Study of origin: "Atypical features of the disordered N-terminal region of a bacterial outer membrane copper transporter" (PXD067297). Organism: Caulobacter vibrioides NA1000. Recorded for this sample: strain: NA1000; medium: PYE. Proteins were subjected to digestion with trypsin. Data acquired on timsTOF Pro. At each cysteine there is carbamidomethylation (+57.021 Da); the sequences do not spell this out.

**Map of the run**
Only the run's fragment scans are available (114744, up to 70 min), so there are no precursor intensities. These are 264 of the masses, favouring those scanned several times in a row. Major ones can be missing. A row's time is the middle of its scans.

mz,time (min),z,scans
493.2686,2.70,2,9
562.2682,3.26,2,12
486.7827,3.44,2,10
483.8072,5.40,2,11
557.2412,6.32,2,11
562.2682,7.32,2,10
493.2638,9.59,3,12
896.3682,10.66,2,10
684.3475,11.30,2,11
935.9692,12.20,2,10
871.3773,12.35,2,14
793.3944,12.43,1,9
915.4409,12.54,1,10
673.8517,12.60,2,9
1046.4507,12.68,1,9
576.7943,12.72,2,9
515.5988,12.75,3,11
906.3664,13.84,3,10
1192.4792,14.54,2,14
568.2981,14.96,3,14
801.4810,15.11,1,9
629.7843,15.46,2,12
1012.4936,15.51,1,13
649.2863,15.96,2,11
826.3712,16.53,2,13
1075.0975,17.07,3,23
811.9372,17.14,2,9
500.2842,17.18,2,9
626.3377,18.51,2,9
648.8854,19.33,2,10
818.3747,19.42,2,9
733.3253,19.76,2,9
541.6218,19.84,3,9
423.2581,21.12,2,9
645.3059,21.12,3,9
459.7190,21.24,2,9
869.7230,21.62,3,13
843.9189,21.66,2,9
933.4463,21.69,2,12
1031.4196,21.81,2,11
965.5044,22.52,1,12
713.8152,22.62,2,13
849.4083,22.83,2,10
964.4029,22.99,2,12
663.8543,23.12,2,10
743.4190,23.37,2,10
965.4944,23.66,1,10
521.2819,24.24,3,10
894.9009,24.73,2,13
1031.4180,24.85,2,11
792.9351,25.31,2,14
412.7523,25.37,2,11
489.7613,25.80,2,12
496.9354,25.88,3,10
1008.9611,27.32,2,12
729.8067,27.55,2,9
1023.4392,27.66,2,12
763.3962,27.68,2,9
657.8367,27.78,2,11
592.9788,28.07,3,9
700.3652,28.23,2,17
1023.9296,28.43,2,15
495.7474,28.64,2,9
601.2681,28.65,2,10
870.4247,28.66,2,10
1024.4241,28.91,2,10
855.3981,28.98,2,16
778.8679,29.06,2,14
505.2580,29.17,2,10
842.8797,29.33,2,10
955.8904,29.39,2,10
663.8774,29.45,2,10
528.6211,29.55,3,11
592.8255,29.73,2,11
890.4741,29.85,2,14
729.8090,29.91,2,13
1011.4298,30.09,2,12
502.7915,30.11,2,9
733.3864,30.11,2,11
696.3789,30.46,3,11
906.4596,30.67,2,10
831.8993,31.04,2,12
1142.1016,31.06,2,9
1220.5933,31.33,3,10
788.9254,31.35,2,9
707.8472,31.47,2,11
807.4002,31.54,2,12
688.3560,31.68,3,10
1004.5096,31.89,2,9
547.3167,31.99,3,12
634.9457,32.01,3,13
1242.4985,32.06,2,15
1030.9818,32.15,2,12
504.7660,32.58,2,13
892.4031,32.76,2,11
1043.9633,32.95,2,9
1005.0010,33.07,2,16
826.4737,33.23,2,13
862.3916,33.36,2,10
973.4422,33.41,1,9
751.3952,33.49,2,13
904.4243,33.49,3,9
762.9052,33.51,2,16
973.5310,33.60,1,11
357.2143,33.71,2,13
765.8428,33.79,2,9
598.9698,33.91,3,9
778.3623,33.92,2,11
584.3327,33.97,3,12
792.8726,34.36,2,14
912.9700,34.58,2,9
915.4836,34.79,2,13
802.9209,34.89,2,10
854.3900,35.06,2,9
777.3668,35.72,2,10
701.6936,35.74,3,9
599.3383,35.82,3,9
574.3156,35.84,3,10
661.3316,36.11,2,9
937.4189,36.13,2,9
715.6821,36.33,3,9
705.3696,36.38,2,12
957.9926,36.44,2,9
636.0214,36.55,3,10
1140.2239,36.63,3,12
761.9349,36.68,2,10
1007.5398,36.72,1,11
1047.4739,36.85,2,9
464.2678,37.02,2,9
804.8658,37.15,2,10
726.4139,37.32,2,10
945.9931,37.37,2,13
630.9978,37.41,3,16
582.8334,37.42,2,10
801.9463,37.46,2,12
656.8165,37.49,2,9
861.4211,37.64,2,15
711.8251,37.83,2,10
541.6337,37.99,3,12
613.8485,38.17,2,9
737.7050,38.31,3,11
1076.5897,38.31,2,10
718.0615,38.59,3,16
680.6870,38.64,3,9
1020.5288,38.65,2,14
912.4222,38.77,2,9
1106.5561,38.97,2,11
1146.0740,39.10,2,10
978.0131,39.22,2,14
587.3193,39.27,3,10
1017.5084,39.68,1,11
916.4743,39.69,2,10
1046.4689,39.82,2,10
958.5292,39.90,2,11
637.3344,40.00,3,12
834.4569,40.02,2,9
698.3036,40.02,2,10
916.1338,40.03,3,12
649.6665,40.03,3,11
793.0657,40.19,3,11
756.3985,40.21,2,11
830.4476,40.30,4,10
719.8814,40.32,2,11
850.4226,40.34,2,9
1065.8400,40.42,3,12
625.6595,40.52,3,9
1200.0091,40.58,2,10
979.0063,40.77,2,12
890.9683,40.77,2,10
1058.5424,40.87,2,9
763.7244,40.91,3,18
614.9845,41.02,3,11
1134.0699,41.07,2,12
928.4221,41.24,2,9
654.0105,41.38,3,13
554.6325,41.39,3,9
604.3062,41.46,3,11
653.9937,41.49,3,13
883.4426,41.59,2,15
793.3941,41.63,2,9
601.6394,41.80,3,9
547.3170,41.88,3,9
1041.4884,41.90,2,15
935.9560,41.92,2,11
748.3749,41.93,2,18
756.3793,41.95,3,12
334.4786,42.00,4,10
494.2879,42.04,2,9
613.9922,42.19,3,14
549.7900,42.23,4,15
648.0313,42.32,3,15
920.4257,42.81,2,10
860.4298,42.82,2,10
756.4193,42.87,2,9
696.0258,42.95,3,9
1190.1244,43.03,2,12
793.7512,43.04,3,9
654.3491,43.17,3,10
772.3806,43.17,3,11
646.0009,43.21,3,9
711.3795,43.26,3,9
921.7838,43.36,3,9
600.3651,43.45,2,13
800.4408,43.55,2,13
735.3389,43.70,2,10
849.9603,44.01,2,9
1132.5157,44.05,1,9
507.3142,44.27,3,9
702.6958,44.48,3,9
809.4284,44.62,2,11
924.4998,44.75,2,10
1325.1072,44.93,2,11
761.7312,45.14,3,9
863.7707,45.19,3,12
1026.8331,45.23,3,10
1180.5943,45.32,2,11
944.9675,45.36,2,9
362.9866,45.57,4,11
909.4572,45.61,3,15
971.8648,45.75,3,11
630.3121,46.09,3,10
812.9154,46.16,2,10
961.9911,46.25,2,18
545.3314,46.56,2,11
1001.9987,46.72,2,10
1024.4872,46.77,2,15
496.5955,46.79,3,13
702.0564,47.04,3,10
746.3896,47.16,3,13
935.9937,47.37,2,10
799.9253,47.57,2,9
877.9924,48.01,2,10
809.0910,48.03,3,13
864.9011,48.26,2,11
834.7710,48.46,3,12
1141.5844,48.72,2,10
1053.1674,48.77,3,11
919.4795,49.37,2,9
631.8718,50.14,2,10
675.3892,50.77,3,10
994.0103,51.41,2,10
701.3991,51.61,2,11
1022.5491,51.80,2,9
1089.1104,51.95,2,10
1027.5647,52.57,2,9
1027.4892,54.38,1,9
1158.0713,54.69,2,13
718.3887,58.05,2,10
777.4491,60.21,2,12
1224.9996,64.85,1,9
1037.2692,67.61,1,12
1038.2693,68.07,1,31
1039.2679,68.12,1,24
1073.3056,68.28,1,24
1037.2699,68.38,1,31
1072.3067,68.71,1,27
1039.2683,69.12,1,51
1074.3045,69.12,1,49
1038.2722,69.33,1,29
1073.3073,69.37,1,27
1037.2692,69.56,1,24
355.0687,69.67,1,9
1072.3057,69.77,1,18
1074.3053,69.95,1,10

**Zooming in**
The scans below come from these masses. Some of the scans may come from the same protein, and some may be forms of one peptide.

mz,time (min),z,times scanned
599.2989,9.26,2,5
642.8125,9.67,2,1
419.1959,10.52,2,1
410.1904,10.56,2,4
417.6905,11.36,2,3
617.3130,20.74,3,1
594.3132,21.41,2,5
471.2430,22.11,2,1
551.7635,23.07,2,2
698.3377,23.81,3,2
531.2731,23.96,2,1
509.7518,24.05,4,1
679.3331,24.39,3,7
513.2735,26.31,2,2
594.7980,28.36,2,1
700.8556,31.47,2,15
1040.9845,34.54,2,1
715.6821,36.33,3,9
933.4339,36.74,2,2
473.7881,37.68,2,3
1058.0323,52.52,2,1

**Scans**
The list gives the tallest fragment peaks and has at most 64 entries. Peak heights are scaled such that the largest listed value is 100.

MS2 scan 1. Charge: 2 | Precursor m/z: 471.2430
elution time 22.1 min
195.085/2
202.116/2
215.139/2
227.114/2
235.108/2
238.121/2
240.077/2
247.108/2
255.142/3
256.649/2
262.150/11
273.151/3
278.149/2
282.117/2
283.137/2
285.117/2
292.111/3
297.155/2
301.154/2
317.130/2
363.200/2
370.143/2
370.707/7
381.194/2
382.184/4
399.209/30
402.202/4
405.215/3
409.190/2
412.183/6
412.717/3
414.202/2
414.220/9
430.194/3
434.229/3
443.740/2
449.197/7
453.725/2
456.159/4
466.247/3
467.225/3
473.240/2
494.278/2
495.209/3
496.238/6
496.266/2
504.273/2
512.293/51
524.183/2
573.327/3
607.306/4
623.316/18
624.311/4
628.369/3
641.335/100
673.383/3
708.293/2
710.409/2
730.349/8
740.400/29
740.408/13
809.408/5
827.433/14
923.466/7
Marked peaks: 262.150 = y2 +SR; 399.209 = y3 +H; 512.293 = y4 +L; 256.649 = y4++; 641.335 = y5 +E; 740.408 = y6 +V; 370.707 = y6++; 827.433 = y7 +S; 414.220 = y7++; 301.154 = b4; 430.194 = b5 +E; 381.194 = y3-H2O; 382.184 = y3-NH3; 494.278 = y4-H2O; 623.316 = y5-H2O; 624.311 = y5-NH3; 405.215 = y7-H2O++; 283.137 = b4-H2O; 412.183 = b5-H2O; 467.225 = ELHS internal
Candidate peptides:
#1 GGSVELHSR - almost certain
Source protein: TonB-dependent outer membrane channel HutA (hutA, A0A0H3CA06)

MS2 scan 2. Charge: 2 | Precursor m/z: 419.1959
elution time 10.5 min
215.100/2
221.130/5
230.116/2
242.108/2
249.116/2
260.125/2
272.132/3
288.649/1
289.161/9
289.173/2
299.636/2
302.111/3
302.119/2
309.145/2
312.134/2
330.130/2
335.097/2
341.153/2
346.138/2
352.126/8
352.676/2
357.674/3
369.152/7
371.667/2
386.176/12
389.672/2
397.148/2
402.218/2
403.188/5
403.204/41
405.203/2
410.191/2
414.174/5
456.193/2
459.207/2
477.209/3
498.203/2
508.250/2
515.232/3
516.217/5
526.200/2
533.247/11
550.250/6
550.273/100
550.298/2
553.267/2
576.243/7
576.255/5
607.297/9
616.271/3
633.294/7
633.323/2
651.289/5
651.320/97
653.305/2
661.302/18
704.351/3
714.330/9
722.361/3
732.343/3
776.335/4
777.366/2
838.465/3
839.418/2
Marked peaks: 289.161 = y2 +NR; 403.204 = y3 +N; 550.273 = y4 +F; 651.320 = y5 +T; 722.361 = y6 +A; 272.132 = y2-NH3; 386.176 = y3-NH3; 533.247 = y4-NH3; 704.351 = y6-H2O; 352.676 = y6-H2O++; 260.125 = a3; 410.191 = parent-H2O++; 477.209 = TFNN internal
Candidate peptides:
#1 DATFNNR - almost certain
Source protein: TonB-dependent outer membrane channel HutA (hutA, A0A0H3CA06)

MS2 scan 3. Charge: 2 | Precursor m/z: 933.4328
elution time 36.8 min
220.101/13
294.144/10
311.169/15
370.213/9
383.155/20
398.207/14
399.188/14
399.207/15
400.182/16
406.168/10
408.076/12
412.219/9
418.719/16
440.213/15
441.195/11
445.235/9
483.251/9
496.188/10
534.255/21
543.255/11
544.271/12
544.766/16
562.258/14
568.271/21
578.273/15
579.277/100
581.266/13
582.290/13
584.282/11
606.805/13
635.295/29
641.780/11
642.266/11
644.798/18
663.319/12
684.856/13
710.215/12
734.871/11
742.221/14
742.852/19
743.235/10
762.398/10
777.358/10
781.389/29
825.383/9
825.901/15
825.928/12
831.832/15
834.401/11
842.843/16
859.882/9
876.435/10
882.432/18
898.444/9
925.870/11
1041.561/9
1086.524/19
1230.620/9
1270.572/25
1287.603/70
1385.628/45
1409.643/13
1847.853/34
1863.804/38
Marked peaks: 383.155 = y3 +SNY; 579.277 = y5 +PV; 440.213 = b5; 568.271 = b6 +Q; 781.389 = b8 +VN; 882.432 = b9 +T; 1086.524 = b11 +GF; 1287.603 = b13 +SN; 562.258 = y5-NH3; 1409.643 = y13-NH3; 1270.572 = b13-NH3; 412.219 = a5; 311.169 = NPV internal; 398.207 = SNPV internal; 400.182 = SPSQ internal
Candidate peptides:
#1 APSPSQVNTGFSNPVSNY - highly likely
Source protein: TonB-dependent outer membrane channel HutA (hutA, A0A0H3CA06)

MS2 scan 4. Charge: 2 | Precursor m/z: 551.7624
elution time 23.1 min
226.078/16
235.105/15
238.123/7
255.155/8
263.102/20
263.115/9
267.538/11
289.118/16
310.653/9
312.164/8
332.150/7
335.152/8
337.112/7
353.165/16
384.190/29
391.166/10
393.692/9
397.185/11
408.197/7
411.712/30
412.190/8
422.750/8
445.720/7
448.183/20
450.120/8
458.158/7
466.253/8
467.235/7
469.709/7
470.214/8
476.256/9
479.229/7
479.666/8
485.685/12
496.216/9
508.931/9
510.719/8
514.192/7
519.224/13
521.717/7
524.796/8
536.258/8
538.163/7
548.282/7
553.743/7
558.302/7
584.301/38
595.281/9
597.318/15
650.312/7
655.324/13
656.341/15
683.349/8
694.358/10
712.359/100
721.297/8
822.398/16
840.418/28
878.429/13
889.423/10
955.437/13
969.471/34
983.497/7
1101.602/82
Marked peaks: 384.190 = y3 +HEV; 584.301 = y5 +VT; 712.359 = y7 +GA; 840.418 = y8 +Q; 955.437 = y9 +D; 263.102 = b2 +FD; 391.166 = b3 +Q; 448.183 = b4 +G; 519.224 = b5 +A; 694.358 = y7-H2O; 822.398 = y8-H2O; 411.712 = y8-H2O++; 469.709 = y9-NH3++; 235.105 = a2; 470.214 = y9-NH3++ M+1
Candidate peptides:
#1 FDQGAVTHEV - almost certain
Source protein: TonB-dependent outer membrane channel HutA (hutA, A0A0H3CA06)

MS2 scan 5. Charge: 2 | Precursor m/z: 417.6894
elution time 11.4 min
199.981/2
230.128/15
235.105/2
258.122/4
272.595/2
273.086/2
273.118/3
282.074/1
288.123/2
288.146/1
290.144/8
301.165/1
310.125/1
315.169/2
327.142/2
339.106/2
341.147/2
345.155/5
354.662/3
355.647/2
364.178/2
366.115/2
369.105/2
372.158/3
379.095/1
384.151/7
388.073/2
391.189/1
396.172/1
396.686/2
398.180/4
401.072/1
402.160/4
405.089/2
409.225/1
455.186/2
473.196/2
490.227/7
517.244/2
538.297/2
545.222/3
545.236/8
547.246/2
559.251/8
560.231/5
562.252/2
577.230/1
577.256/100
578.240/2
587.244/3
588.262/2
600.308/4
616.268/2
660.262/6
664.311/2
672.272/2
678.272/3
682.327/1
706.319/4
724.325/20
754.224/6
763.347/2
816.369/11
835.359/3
Marked peaks: none made
Candidate peptides: not identified

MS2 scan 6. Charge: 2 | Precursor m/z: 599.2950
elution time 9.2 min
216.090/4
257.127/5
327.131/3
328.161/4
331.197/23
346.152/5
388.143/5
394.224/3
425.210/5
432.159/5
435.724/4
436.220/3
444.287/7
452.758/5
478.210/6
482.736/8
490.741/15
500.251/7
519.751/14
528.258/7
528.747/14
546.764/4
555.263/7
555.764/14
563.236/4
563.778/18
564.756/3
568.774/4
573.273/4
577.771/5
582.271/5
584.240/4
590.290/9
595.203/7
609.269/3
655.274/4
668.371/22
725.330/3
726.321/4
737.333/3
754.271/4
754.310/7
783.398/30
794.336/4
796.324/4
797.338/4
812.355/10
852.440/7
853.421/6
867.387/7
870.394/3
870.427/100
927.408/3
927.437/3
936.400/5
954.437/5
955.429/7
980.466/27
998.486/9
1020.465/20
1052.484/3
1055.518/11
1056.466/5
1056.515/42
Marked peaks: 331.197 = y3 +SPK; 444.287 = y4 +L; 668.371 = y6 +SH; 783.398 = y7 +D; 870.427 = y8 +S; 435.724 = y8++; 998.486 = y9 +Q; 1055.518 = y10 +G; 528.258 = y10++; 563.778 = y11++ +A; 328.161 = b4; 754.310 = b8; 867.387 = b9 +L; 954.437 = b10 +S; 980.466 = y9-H2O; 490.741 = y9-H2O++; 519.751 = y10-NH3++; 555.263 = y11-NH3++; 590.290 = parent-H2O++; 257.127 = AGQ internal; 388.143 = GQSD internal
Candidate peptides:
#1 AAGQSDSHLSPK - almost certain
Source protein: TonB-dependent outer membrane channel HutA (hutA, A0A0H3CA06)

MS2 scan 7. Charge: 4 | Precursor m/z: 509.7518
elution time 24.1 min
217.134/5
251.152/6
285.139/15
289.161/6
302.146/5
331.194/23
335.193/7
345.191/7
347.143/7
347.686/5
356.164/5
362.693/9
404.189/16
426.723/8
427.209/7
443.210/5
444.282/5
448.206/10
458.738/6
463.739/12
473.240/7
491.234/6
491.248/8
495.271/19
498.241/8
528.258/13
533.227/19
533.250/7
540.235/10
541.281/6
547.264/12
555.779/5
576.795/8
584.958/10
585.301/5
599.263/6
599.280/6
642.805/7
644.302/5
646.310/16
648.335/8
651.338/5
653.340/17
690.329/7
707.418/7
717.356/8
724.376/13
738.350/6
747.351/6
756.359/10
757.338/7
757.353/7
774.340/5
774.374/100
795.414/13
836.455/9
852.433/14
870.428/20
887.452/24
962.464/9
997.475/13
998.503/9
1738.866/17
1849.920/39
Relative to scan 6, this peptide measures about 838.40 Da heavier. Shared peaks include scan 6's y3, y4, y8, y9 and y10++.
Marked peaks: 331.194 = y3 +SPK; 444.282 = y4 +L; 870.428 = y8; 998.503 = y9 +Q; 528.258 = y10++ +G; 642.805 = y13++ +SAA; 498.241 = y15+++ +HA; 547.264 = y16+++ +F; 584.958 = y17+++ +L; 1849.920 = y18 +P; 491.248 = b10++; 651.338 = y6-NH3; 852.433 = y8-H2O; 427.209 = y8-NH3++; 491.234 = y9-NH3++; 738.350 = y15-NH3++; 473.240 = DPLF internal; 495.271 = PLFH internal; 653.340 = PLFHAS internal
Candidate peptides:
#1 ADPLFHASAAGQSDSHLSPK - almost certain
Source protein: TonB-dependent outer membrane channel HutA (hutA, A0A0H3CA06)
Likely co-fragmented peptide: MIGALEDGGR, 2+, precursor 509.75. Ions: 289.161 = y3; 404.189 = y4; 533.227 = y5; 646.310 = y6; 774.374 = y8; 887.452 = y9

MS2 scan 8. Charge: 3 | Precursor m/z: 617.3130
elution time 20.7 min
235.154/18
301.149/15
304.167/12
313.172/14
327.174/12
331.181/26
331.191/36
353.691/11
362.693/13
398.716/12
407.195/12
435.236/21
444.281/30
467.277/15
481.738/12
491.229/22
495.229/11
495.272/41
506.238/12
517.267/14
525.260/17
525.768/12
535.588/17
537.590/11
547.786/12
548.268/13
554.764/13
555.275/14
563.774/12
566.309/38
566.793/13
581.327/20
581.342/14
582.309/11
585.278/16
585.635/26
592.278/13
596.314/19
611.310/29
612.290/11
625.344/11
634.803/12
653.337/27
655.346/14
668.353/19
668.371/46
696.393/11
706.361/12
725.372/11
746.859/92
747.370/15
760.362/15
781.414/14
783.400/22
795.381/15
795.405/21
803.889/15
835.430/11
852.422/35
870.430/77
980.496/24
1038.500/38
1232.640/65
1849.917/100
Compared with scan 7, the neutral mass is about 186.06 Da lighter. Shared peaks include that scan's y3, y4 and y8.
Marked peaks: 331.191 = y3 +SPK; 444.281 = y4 +L; 581.342 = y5 +H; 668.371 = y6 +S; 783.400 = y7 +D; 870.430 = y8 +S; 563.774 = y11++ +AGQ; 746.859 = y15++; 495.272 = b4; 566.309 = b5 +A; 653.337 = b6 +S; 327.174 = b6++; 362.693 = b7++ +A; 795.405 = b8 +A; 852.422 = b9 +G; 980.496 = b10 +Q; 760.362 = b15++; 803.889 = b16++ +S; 491.229 = y9-NH3++; 1038.500 = y10-NH3; 554.764 = y11-H2O++; 706.361 = b7-H2O; 353.691 = b7-H2O++; 481.738 = b10-H2O++; 525.260 = b11-H2O++; 795.381 = b16-NH3++; 467.277 = a4; 625.344 = a6; 611.310 = parent-H2O+++; 1849.917 = parent; 301.149 = ASAA internal; 435.236 = HLSP internal
Candidate peptides:
#1 PLFHASAAGQSDSHLSPK - almost certain
Source protein: TonB-dependent outer membrane channel HutA (hutA, A0A0H3CA06)

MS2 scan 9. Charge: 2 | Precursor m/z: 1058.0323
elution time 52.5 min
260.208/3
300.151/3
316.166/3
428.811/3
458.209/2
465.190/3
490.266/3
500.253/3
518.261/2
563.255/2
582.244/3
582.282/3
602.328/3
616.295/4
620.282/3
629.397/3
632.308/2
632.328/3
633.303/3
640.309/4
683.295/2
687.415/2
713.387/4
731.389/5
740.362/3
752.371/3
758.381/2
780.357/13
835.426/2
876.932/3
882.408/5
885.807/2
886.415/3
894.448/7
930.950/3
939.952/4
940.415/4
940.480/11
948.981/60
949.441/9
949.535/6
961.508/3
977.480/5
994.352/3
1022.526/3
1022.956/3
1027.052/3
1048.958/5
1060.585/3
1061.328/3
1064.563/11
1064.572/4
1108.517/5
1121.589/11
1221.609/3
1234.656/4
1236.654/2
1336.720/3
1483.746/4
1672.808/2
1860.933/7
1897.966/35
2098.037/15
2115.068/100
Marked peaks: 632.328 = y5; 731.389 = y6 +V; 894.448 = y7 +Y; 1064.563 = y9 +GL; 1121.589 = y10 +G; 1234.656 = y11 +L; 948.981 = y17++; 1022.526 = y18++ +F; 316.166 = b3 +AFP; 518.261 = b5 +TT; 780.357 = b7 +DF; 1108.517 = b11; 1221.609 = b12 +L; 1483.746 = b14 +YV; 713.387 = y6-H2O; 940.480 = y17-NH3++; 500.253 = b5-H2O; 490.266 = a5; 2115.068 = parent
Candidate peptides:
#1 AFPTTDFTLGGLYVQDEIK - almost certain
Source protein: TonB-dependent outer membrane channel HutA (hutA, A0A0H3CA06)

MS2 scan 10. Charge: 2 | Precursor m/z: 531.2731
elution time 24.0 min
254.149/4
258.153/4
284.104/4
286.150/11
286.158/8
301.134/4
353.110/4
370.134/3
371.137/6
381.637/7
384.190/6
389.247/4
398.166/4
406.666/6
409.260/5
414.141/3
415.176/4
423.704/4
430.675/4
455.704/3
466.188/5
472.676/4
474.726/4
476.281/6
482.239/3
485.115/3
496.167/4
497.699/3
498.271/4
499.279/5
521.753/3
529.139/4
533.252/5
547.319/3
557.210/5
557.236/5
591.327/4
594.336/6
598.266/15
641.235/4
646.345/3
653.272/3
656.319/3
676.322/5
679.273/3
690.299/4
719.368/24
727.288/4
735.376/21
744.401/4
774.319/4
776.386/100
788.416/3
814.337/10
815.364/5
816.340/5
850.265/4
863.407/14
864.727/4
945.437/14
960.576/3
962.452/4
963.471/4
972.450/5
Marked peaks: 389.247 = y3 +ITR; 476.281 = y4 +S; 547.319 = y5 +A; 719.368 = y7 +GD; 776.386 = y8 +G; 962.452 = y9 +W; 286.158 = b2 +VW; 258.153 = y2-H2O; 945.437 = y9-NH3
Candidate peptides:
#1 VWGGDASITR - almost certain
Source protein: TonB-dependent outer membrane channel HutA (hutA, A0A0H3CA06)

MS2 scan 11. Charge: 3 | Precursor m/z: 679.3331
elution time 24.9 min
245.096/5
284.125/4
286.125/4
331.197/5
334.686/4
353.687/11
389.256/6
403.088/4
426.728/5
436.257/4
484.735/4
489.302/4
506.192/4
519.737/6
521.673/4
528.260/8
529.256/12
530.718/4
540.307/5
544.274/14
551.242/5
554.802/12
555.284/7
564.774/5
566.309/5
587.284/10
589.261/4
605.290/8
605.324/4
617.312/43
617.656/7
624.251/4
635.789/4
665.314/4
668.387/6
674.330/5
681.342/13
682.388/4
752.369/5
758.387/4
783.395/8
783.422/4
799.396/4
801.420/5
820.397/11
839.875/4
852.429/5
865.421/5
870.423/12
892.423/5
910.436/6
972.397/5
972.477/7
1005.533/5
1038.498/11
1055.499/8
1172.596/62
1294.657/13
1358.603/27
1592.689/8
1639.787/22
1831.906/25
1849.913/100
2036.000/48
Same neutral mass as scan 7, at another charge. The peaks in common include that scan's y3, y8, y10++ and y18.
Marked peaks: 331.197 = y3 +SPK; 334.686 = y6++ +SHL; 783.395 = y7 +D; 870.423 = y8 +S; 1055.499 = y10 +GQ; 528.260 = y10++; 1639.787 = y16; 820.397 = y16++; 1849.913 = y18 +PL; 617.312 = y18+++; 284.125 = b3 +ADP; 544.274 = b5 +LF; 681.342 = b6 +H; 752.369 = b7 +A; 910.436 = b9 +SA; 1038.498 = b11 +AG; 1592.689 = b16; 852.429 = y8-H2O; 519.737 = y10-NH3++; 1831.906 = y18-H2O; 892.423 = b9-H2O; 566.309 = PLFHA internal
Candidate peptides:
#1 ADPLFHASAAGQSDSHLSPK - almost certain
Source protein: TonB-dependent outer membrane channel HutA (hutA, A0A0H3CA06)

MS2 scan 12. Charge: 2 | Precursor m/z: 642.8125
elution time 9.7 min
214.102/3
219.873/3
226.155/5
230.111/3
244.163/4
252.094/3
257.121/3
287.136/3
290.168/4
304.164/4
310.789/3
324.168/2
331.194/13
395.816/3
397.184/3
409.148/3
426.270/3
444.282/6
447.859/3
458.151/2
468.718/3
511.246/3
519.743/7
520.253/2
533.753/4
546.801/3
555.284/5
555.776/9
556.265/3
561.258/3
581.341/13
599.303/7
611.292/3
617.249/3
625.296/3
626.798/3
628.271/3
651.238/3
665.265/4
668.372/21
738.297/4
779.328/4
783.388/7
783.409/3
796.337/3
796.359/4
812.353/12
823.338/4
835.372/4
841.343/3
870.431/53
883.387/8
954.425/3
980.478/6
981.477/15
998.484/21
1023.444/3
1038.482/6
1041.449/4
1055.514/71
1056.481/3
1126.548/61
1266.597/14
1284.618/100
Against scan 6, this peptide measures about 87.04 Da heavier. The peaks in common include that scan's y3, y4, y6, y7, y8, y9 and y10. Moved by the same mass: scan 6's b8 to 841.343 (b9 here), b9 to 954.425 (b10 here), b10 to 1041.449 (b11 here).
Marked peaks: 244.163 = y2 +PK; 331.194 = y3 +S; 444.282 = y4 +L; 581.341 = y5 +H; 668.372 = y6 +S; 783.409 = y7 +D; 870.431 = y8 +S; 998.484 = y9 +Q; 1055.514 = y10 +G; 1126.548 = y11 +A; 599.303 = y12++ +A; 230.111 = b3 +SAA; 287.136 = b4 +G; 617.249 = b7 +QSD; 841.343 = b9 +SH; 954.425 = b10 +L; 1041.449 = b11 +S; 226.155 = y2-H2O; 426.270 = y4-H2O; 980.478 = y9-H2O; 981.477 = y9-NH3; 1038.482 = y10-NH3; 519.743 = y10-NH3++; 397.184 = b5-H2O; 823.338 = b9-H2O; 468.718 = b10-H2O++; 1023.444 = b11-H2O; 561.258 = b12-NH3++; 1284.618 = parent
Candidate peptides:
#1 SAAGQSDSHLSPK - almost certain
Source protein: TonB-dependent outer membrane channel HutA (hutA, A0A0H3CA06)

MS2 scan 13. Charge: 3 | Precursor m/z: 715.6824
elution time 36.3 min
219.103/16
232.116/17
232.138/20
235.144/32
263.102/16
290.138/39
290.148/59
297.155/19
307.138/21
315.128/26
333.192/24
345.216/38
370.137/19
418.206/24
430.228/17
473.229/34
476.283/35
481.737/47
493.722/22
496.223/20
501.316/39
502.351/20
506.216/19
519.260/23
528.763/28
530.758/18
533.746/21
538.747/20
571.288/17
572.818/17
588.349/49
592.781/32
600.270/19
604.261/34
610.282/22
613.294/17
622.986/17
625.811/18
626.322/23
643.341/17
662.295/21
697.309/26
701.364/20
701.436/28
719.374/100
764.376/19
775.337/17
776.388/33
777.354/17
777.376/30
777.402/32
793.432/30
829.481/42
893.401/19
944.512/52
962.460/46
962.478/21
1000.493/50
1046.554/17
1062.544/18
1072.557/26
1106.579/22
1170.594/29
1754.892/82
Against scan 10, this peptide measures about 1083.49 Da heavier. The peaks in common include scan 10's y4, y7 and y8.
Marked peaks: 476.283 = y4; 719.374 = y7 +GDA; 776.388 = y8 +G; 962.478 = y9 +W; 481.737 = y9++; 764.376 = y14++; 1754.892 = y17 +GAV; 263.102 = b2 +FD; 701.364 = y7-H2O; 473.229 = y9-NH3++; 600.270 = b6-H2O; 533.746 = b10-H2O++
Candidate peptides:
#1 FDQGAVTHEVVWGGDASITR - highly likely
Source protein: TonB-dependent outer membrane channel HutA (hutA, A0A0H3CA06)

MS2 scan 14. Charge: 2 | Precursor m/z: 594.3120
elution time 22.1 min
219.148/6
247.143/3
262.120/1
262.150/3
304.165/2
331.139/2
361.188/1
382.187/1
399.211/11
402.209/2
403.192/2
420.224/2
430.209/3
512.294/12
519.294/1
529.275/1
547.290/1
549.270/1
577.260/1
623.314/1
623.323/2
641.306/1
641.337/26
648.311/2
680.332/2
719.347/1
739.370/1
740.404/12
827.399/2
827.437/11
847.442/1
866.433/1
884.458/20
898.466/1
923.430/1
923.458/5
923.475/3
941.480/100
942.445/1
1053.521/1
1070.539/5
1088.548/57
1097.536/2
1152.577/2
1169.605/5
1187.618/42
Compared with scan 1, this peptide measures about 246.14 Da heavier. Shared peaks include that scan's y2, y3, y4, y5, y6 and y7. Moved by the same mass: that scan's b4 to 547.290 (b6 here).
Marked peaks: 262.150 = y2 +SR; 399.211 = y3 +H; 512.294 = y4 +L; 641.337 = y5 +E; 740.404 = y6 +V; 827.437 = y7 +S; 884.458 = y8 +G; 941.480 = y9 +G; 1088.548 = y10 +F; 247.143 = b2 +VF; 304.165 = b3 +G; 361.188 = b4 +G; 547.290 = b6 +SV; 382.187 = y3-NH3; 623.323 = y5-H2O; 923.475 = y9-H2O; 1070.539 = y10-H2O; 430.209 = b5-H2O; 529.275 = b6-H2O; 219.148 = a2; 519.294 = a6; 1187.618 = parent; 262.120 = FGG internal
Candidate peptides:
#1 VFGGSVELHSR - almost certain
Source protein: TonB-dependent outer membrane channel HutA (hutA, A0A0H3CA06)

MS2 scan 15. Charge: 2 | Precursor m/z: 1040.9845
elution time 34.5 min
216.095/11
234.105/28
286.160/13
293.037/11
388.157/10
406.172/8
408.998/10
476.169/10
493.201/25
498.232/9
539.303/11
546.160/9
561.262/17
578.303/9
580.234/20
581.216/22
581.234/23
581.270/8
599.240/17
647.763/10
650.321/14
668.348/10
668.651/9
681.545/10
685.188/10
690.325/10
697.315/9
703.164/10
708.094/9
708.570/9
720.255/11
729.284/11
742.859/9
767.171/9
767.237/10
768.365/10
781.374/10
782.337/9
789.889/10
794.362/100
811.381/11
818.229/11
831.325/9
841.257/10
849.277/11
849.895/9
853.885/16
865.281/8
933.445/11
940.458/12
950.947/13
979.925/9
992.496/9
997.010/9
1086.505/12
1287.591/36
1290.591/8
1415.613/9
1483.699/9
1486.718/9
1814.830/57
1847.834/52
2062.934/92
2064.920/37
Against scan 3, the neutral mass is about 215.10 Da heavier. Recurring here: that scan's b8, b11 and b13. Shifted by that mass: that scan's y5 to 794.362 (y7 here).
Marked peaks: 234.105 = y2 +QS; 697.315 = y6; 794.362 = y7 +P; 781.374 = b8; 1086.505 = b11 +TGF; 1287.591 = b13 +SN; 1483.699 = b15 +PV; 1847.834 = b18 +SNY; 216.095 = y2-H2O; 493.201 = y4-H2O; 580.234 = y5-H2O; 581.216 = y5-NH3; 561.262 = PVSNY internal
Candidate peptides:
#1 APSPSQVNTGFSNPVSNYQS - highly likely
Source protein: TonB-dependent outer membrane channel HutA (hutA, A0A0H3CA06)

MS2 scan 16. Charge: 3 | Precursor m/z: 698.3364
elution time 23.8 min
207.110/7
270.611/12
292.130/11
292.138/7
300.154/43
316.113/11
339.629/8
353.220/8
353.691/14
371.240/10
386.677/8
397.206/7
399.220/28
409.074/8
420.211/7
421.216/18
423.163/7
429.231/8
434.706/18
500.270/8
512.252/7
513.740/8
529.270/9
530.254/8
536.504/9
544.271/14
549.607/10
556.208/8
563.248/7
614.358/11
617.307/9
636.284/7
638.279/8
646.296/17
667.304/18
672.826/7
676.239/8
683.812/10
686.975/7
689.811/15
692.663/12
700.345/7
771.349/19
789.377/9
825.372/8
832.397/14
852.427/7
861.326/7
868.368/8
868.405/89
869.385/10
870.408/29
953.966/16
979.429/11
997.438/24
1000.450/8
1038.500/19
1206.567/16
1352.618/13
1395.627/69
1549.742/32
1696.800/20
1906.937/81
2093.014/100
Marked peaks: none made
Candidate peptides: no peptide assigned

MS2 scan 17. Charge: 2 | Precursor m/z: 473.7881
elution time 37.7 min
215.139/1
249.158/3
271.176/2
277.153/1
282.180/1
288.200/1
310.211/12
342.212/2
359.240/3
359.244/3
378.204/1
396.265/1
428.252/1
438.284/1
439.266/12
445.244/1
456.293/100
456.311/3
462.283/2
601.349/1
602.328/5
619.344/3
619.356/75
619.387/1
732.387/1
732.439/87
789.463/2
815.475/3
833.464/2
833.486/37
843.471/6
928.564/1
Marked peaks: 288.200 = y2 +LR; 359.240 = y3 +A; 456.293 = y4 +P; 619.356 = y5 +Y; 732.439 = y6 +L; 833.486 = y7 +T; 215.139 = b2 +LT; 271.176 = y2-NH3; 342.212 = y3-NH3; 438.284 = y4-H2O; 439.266 = y4-NH3; 602.328 = y5-NH3; 815.475 = y7-H2O; 310.211 = b3-H2O; 249.158 = LY-CO internal; 277.153 = LY internal; 282.180 = PAL internal; 378.204 = TLY internal; 445.244 = LYPA internal
Candidate peptides:
#1 LTLYPALR - almost certain
Source protein: TonB-dependent outer membrane channel HutA (hutA, A0A0H3CA06)

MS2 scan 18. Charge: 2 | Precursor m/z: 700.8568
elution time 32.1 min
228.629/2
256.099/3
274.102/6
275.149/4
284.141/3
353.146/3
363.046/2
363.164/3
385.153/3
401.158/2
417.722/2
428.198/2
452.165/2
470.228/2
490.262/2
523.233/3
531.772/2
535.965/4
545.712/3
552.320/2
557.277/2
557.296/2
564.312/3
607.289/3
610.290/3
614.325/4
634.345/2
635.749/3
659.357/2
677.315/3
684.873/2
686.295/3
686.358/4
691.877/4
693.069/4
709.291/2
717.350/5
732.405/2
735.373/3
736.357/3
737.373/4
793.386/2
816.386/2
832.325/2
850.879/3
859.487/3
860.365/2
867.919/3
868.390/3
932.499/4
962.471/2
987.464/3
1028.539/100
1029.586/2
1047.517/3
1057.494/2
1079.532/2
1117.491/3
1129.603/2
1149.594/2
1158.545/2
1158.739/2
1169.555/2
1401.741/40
Marked peaks: 735.373 = y7; 417.722 = y8++ +V; 1028.539 = y10 +PP; 564.312 = y11++ +V; 274.102 = b3 +DGT; 470.228 = b5 +VP; 717.350 = y7-H2O; 634.345 = y13-H2O++
Candidate peptides:
#1 DGTVPPVGESFPAK - highly likely
Source protein: TonB-dependent outer membrane channel HutA (hutA, A0A0H3CA06)

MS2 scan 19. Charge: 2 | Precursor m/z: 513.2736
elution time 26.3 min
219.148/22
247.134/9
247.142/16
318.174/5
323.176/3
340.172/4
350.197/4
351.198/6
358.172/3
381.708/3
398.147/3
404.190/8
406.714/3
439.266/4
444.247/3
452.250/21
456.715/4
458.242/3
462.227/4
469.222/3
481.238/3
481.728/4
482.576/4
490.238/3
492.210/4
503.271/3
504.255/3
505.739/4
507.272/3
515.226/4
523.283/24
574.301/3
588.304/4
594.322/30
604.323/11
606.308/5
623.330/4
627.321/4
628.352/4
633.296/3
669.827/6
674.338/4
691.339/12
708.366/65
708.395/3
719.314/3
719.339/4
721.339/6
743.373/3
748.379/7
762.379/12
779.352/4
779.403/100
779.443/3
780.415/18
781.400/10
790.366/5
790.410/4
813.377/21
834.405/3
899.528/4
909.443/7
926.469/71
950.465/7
Marked peaks: 351.198 = y3 +GFK; 452.250 = y4 +T; 523.283 = y5 +A; 594.322 = y6 +A; 708.366 = y7 +N; 779.403 = y8 +A; 926.469 = y9 +F; 247.142 = b2 +VF; 574.301 = b6; 691.339 = y7-NH3; 762.379 = y8-NH3; 909.443 = y9-NH3; 219.148 = a2; 358.172 = NAAT internal; 404.190 = FANA internal
Candidate peptides:
#1 VFANAATGFK - almost certain
Source protein: TonB-dependent outer membrane channel HutA (hutA, A0A0H3CA06)

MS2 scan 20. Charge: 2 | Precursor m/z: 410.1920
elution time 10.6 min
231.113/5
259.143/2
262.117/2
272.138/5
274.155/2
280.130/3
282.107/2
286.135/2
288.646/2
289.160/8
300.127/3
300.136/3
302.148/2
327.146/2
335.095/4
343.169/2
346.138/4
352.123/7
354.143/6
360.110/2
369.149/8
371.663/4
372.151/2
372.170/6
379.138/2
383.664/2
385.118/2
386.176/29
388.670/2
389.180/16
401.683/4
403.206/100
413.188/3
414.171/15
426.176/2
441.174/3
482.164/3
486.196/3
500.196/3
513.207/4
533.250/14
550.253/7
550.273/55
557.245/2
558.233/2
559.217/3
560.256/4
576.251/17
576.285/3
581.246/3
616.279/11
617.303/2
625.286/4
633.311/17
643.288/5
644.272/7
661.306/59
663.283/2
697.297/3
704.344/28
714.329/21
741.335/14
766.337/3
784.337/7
Relative to scan 2, the neutral mass is about 18.01 Da lighter. Shared peaks include that scan's y2, y3 and y4. Shifted by that mass: scan 2's y5 to 633.311, y6 to 704.344.
Marked peaks: 289.160 = y2 +NR; 403.206 = y3 +N; 550.273 = y4 +F; 633.311 = y5 +T[-18.0106]; 704.344 = y6 +A; 272.138 = y2-NH3; 386.176 = y3-NH3; 533.250 = y4-NH3; 616.279 = y5-NH3; 513.207 = b5-H2O; 401.683 = parent-NH3++; 231.113 = T[-18.0106]F internal; 262.117 = FN internal; 302.148 = AT[-18.0106]F internal
Candidate peptides:
#1 DAT[-18.0106]FNNR - highly likely
Source protein: TonB-dependent outer membrane channel HutA (hutA, A0A0H3CA06)

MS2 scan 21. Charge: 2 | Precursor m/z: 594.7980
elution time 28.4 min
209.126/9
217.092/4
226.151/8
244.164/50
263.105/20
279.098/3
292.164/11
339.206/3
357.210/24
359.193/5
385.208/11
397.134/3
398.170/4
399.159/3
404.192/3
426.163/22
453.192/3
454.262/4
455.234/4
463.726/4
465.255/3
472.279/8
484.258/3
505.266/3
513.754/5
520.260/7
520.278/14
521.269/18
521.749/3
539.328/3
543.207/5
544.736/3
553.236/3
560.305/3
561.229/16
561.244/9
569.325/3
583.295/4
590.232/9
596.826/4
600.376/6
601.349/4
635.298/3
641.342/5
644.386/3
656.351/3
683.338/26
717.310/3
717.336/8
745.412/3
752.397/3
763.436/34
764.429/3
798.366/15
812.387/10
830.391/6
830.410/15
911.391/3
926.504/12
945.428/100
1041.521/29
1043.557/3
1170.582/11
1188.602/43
Marked peaks: 244.164 = y2 +PK; 359.193 = y3 +D; 472.279 = y4 +L; 600.376 = y5 +K; 763.436 = y6 +Y; 926.504 = y7 +Y; 1041.521 = y8 +D; 521.269 = y8++; 263.105 = b2 +FD; 426.163 = b3 +Y; 717.336 = b5 +YK; 830.410 = b6 +L; 945.428 = b7 +D; 521.749 = b8++ +P; 454.262 = y4-H2O; 745.412 = y6-H2O; 455.234 = y7-NH3++; 812.387 = b6-H2O; 398.170 = a3; 1188.602 = parent; 279.098 = DY internal; 292.164 = YK internal; 520.278 = YKLD internal
Candidate peptides:
#1 FDYYKLDPK - almost certain
Source protein: TonB-dependent outer membrane channel HutA (hutA, A0A0H3CA06)

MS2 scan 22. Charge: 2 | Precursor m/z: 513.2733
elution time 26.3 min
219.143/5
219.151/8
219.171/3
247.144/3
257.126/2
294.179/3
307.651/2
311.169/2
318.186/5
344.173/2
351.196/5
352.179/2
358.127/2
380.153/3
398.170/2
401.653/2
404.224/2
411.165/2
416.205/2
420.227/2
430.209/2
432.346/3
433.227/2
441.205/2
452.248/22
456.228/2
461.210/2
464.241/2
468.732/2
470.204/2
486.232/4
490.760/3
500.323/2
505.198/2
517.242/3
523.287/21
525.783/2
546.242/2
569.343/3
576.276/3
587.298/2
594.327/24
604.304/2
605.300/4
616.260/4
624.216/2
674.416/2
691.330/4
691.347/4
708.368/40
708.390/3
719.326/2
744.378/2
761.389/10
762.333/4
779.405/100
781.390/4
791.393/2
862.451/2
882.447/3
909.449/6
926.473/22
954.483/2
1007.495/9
The same precursor as scan 19 and at about the same time. The peaks in common include that scan's b2, y3, y4, y5, y6, y7, y8 and y9.
Marked peaks: 294.179 = y2 +FK; 351.196 = y3 +G; 452.248 = y4 +T; 523.287 = y5 +A; 594.327 = y6 +A; 708.368 = y7 +N; 779.405 = y8 +A; 926.473 = y9 +F; 247.144 = b2 +VF; 318.186 = b3 +A; 691.347 = y7-NH3; 761.389 = y8-H2O; 909.449 = y9-NH3; 486.232 = b5-NH3; 219.151 = a2; 257.126 = ANA internal
Candidate peptides:
#1 VFANAATGFK - almost certain
Source protein: TonB-dependent outer membrane channel HutA (hutA, A0A0H3CA06)

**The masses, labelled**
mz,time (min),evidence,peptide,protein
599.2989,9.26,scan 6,AAGQSDSHLSPK,hutA
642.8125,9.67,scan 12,SAAGQSDSHLSPK,hutA
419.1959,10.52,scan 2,DATFNNR,hutA
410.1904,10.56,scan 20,DAT[-18.0106]FNNR,hutA
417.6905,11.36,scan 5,unknown,-
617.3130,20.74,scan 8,PLFHASAAGQSDSHLSPK,hutA
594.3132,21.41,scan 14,VFGGSVELHSR,hutA
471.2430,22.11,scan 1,GGSVELHSR,hutA
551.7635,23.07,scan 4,FDQGAVTHEV,hutA
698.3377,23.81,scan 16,unknown,-
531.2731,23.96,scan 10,VWGGDASITR,hutA
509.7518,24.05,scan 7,ADPLFHASAAGQSDSHLSPK,hutA
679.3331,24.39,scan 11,ADPLFHASAAGQSDSHLSPK,hutA
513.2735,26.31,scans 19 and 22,VFANAATGFK,hutA
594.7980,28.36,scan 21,FDYYKLDPK,hutA
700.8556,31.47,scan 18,DGTVPPVGESFPAK,hutA
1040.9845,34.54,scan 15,APSPSQVNTGFSNPVSNYQS,hutA
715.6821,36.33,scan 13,FDQGAVTHEVVWGGDASITR,hutA
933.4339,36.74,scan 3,APSPSQVNTGFSNPVSNY,hutA
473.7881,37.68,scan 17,LTLYPALR,hutA
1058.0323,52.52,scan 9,AFPTTDFTLGGLYVQDEIK,hutA

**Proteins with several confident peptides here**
- Scans 1, 2, 3, 4, 6, 7, 8, 9, 10, 11, 12, 13, 14, 15, 17, 18, 19, 20, 21 and 22: 17 peptides of TonB-dependent outer membrane channel HutA (hutA, A0A0H3CA06). These scans cover residues 357-394, 400-432, 436-472 and 485-514 of its 733 residues.